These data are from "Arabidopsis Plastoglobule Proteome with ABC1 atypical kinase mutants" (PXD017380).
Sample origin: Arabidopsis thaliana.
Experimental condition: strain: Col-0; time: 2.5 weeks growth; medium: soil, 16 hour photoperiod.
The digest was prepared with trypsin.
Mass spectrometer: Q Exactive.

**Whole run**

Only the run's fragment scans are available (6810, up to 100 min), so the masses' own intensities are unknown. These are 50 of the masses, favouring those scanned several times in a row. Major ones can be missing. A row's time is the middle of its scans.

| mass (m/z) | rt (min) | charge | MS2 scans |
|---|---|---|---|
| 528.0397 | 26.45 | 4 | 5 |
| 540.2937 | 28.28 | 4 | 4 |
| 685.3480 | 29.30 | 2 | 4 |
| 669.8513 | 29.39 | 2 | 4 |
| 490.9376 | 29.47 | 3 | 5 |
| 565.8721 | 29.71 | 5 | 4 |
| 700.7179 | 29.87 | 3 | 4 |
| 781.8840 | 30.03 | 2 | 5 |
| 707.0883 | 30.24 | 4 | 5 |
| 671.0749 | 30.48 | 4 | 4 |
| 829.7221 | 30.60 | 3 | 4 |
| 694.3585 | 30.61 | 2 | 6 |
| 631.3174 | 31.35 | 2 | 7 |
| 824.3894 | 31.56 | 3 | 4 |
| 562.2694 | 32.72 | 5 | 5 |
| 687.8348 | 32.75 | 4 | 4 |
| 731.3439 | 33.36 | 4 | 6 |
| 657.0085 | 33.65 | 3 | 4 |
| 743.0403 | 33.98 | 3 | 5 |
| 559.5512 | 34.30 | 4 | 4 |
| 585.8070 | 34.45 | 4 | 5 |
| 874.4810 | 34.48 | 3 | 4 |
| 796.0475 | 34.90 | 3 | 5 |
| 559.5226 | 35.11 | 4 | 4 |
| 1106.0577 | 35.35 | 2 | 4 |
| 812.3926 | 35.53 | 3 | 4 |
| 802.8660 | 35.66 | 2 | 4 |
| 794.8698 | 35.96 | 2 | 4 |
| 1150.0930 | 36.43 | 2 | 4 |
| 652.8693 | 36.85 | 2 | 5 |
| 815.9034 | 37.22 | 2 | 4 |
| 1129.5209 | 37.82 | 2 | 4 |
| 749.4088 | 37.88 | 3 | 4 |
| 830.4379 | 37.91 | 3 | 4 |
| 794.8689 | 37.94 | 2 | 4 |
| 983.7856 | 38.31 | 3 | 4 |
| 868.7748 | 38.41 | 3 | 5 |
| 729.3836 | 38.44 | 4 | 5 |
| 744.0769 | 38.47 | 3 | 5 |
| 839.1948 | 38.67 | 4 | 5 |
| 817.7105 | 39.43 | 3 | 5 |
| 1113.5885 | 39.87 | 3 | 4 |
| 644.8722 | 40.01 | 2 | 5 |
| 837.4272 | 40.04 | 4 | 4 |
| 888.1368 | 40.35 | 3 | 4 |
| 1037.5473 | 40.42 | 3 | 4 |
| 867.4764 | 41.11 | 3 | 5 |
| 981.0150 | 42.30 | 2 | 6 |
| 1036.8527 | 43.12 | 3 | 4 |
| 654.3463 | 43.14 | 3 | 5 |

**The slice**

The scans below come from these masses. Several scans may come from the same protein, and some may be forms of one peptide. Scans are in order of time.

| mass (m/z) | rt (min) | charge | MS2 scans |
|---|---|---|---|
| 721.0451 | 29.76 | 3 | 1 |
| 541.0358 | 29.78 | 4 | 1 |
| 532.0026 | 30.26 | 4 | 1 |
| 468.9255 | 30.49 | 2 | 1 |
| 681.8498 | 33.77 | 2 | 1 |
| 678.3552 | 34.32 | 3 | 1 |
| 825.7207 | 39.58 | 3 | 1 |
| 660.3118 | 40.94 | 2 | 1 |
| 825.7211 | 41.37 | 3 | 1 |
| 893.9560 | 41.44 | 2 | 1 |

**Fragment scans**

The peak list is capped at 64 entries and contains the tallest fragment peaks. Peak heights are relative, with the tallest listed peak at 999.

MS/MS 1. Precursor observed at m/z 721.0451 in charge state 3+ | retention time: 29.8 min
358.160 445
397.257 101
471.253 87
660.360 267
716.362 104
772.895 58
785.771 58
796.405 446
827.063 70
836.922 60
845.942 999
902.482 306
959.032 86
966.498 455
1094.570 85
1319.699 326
Rank 1: DELIVGSQPQKPEDIDHLK
Est. probability: 0.90
What each peak is: 358.160: b3, 397.257: y3, 471.253: b4, 660.360: y11++, 796.405: y14++, 836.922: y15-H2O++, 845.942: y15++, 902.482: y16++, 959.032: y17++, 966.498: y8, 1094.570: y9, 1319.699: y11

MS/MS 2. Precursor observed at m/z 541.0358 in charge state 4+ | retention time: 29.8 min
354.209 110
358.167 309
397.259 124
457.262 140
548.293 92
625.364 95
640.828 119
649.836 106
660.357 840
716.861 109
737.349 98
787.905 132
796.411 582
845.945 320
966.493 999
Same neutral mass as scan 1, in a different charge state and at about the same time. The peaks in common include that scan's b3, y3, y8, y11++, y14++ and y15++.
Rank 1: DELIVGSQPQKPEDIDHLK
Est. probability: 0.90
What each peak is: 358.167: b3, 397.259: y3, 625.364: y5, 660.357: y11++, 787.905: y14-NH3++, 796.411: y14++, 845.945: y15++, 966.493: y8

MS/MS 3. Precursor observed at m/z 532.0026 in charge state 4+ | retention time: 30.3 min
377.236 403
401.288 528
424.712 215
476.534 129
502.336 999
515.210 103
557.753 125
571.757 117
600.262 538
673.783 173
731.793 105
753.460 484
Rank 1: SPYEYHHDLGM[Oxidation]NYTLIR
Est. probability: 0.90
What each peak is: 401.288: y3, 502.336: y4, 515.210: b8++, 571.757: b9++, 600.262: b10++, 673.783: b11++

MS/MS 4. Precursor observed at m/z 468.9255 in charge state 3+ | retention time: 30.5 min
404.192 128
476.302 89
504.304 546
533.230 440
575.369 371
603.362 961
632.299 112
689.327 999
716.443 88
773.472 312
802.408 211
Rank 1: RYLAVLGVENDR
Est. probability: 0.90
What each peak is: 404.192: y3, 533.230: y4, 575.369: a5, 603.362: b5, 632.299: y5, 689.327: y6, 716.443: b6, 773.472: b7, 802.408: y7

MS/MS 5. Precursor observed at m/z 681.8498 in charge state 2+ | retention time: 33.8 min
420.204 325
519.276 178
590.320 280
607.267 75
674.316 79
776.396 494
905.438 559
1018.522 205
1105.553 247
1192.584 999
Rank 1: AVSSLEWAVSEGK
Est. probability: 0.99
What each peak is: 420.204: y4, 519.276: y5, 590.320: y6, 776.396: y7, 905.438: y8, 1018.522: y9, 1105.553: y10, 1192.584: y11

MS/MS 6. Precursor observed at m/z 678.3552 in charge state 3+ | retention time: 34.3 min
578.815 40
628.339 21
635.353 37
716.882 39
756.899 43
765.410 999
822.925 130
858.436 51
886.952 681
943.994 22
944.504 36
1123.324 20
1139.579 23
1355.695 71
Rank 1: FLGADPYLSGEVRPIQDR
Est. probability: 0.90
What each peak is: 578.815: y10++, 628.339: y5, 635.353: y11++, 716.882: y12++, 756.899: y13-NH3++, 765.410: y13++, 822.925: y14++, 858.436: y15++, 886.952: y16++, 1139.579: y10-NH3

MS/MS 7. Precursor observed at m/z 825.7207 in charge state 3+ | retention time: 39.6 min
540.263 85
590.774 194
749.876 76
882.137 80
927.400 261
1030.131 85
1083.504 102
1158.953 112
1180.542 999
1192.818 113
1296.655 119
Rank 1: NFGVGADGVIFAM[Oxidation]PGVNGTDYAMR
Est. probability: 0.60
Could also be: something unlisted (0.40)
What each peak is: 540.263: y4, 590.774: y11++, 927.400: y8, 1180.542: y11

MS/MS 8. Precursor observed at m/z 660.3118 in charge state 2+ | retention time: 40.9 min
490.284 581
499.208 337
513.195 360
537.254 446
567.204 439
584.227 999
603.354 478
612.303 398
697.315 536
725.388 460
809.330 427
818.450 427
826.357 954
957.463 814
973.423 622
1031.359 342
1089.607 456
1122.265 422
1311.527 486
Rank 1: DPDANALEFTQV
Est. probability: 0.90
What each peak is: 513.195: b5, 567.204: b6-NH3, 584.227: b6, 697.315: b7, 809.330: b8-NH3, 826.357: b8, 973.423: b9

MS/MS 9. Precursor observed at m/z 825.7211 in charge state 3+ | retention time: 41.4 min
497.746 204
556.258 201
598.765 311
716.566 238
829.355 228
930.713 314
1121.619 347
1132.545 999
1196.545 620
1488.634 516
Rank 1: NFGVGADGVIFAMPGVNGTDYAM[Oxidation]R
Est. probability: 0.60
Could also be: something unlisted (0.40)
What each peak is: 556.258: y4, 598.765: y11++, 829.355: y7, 1132.545: y11-CH4SO, 1196.545: y11

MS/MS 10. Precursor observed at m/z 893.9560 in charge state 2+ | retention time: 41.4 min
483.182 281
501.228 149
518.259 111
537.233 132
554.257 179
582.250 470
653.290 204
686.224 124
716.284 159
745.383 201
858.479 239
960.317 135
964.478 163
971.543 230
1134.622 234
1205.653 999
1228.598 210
Rank 1: [Gln->pyro-Glu]-QEQNVAYILNLQQDK
Est. probability: 0.99
What each peak is: 483.182: b4, 501.228: y4-NH3, 518.259: y4, 554.257: a5, 582.250: b5, 653.290: b6, 745.383: y6, 858.479: y7, 971.543: y8, 1134.622: y9, 1205.653: y10

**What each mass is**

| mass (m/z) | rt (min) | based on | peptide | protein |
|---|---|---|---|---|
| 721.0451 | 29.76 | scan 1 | DELIVGSQPQKPEDIDHLK | LSF2 |
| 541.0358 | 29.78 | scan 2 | DELIVGSQPQKPEDIDHLK | LSF2 |
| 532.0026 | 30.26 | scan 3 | SPYEYHHDLGM[Oxidation]NYTLIR | LSF2 |
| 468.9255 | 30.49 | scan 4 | RYLAVLGVENDR | PPD1 |
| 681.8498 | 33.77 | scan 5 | AVSSLEWAVSEGK | LSF2 |
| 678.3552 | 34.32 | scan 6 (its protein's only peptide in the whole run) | FLGADPYLSGEVRPIQDR | Lon N-terminal domain-containing protein (A0A654EGZ9) (rests on one peptide) |
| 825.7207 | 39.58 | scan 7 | NFGVGADGVIFAM[Oxidation]PGVNGTDYAMR (uncertain) | DAPF, if the peptide is right |
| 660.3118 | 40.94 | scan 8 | DPDANALEFTQV | GLXI-LIKE |
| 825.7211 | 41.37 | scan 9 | NFGVGADGVIFAMPGVNGTDYAM[Oxidation]R (uncertain) | DAPF, if the peptide is right |
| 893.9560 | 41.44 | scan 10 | [Gln->pyro-Glu]-QEQNVAYILNLQQDK | LSF2 |

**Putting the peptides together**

- Scans 1, 2, 3, 5 and 10: 4 peptides of Phosphoglucan phosphatase LSF2, chloroplastic (LSF2, Q9SRK5). These scans cover residues 81-131 and 174-186 of its 282 residues.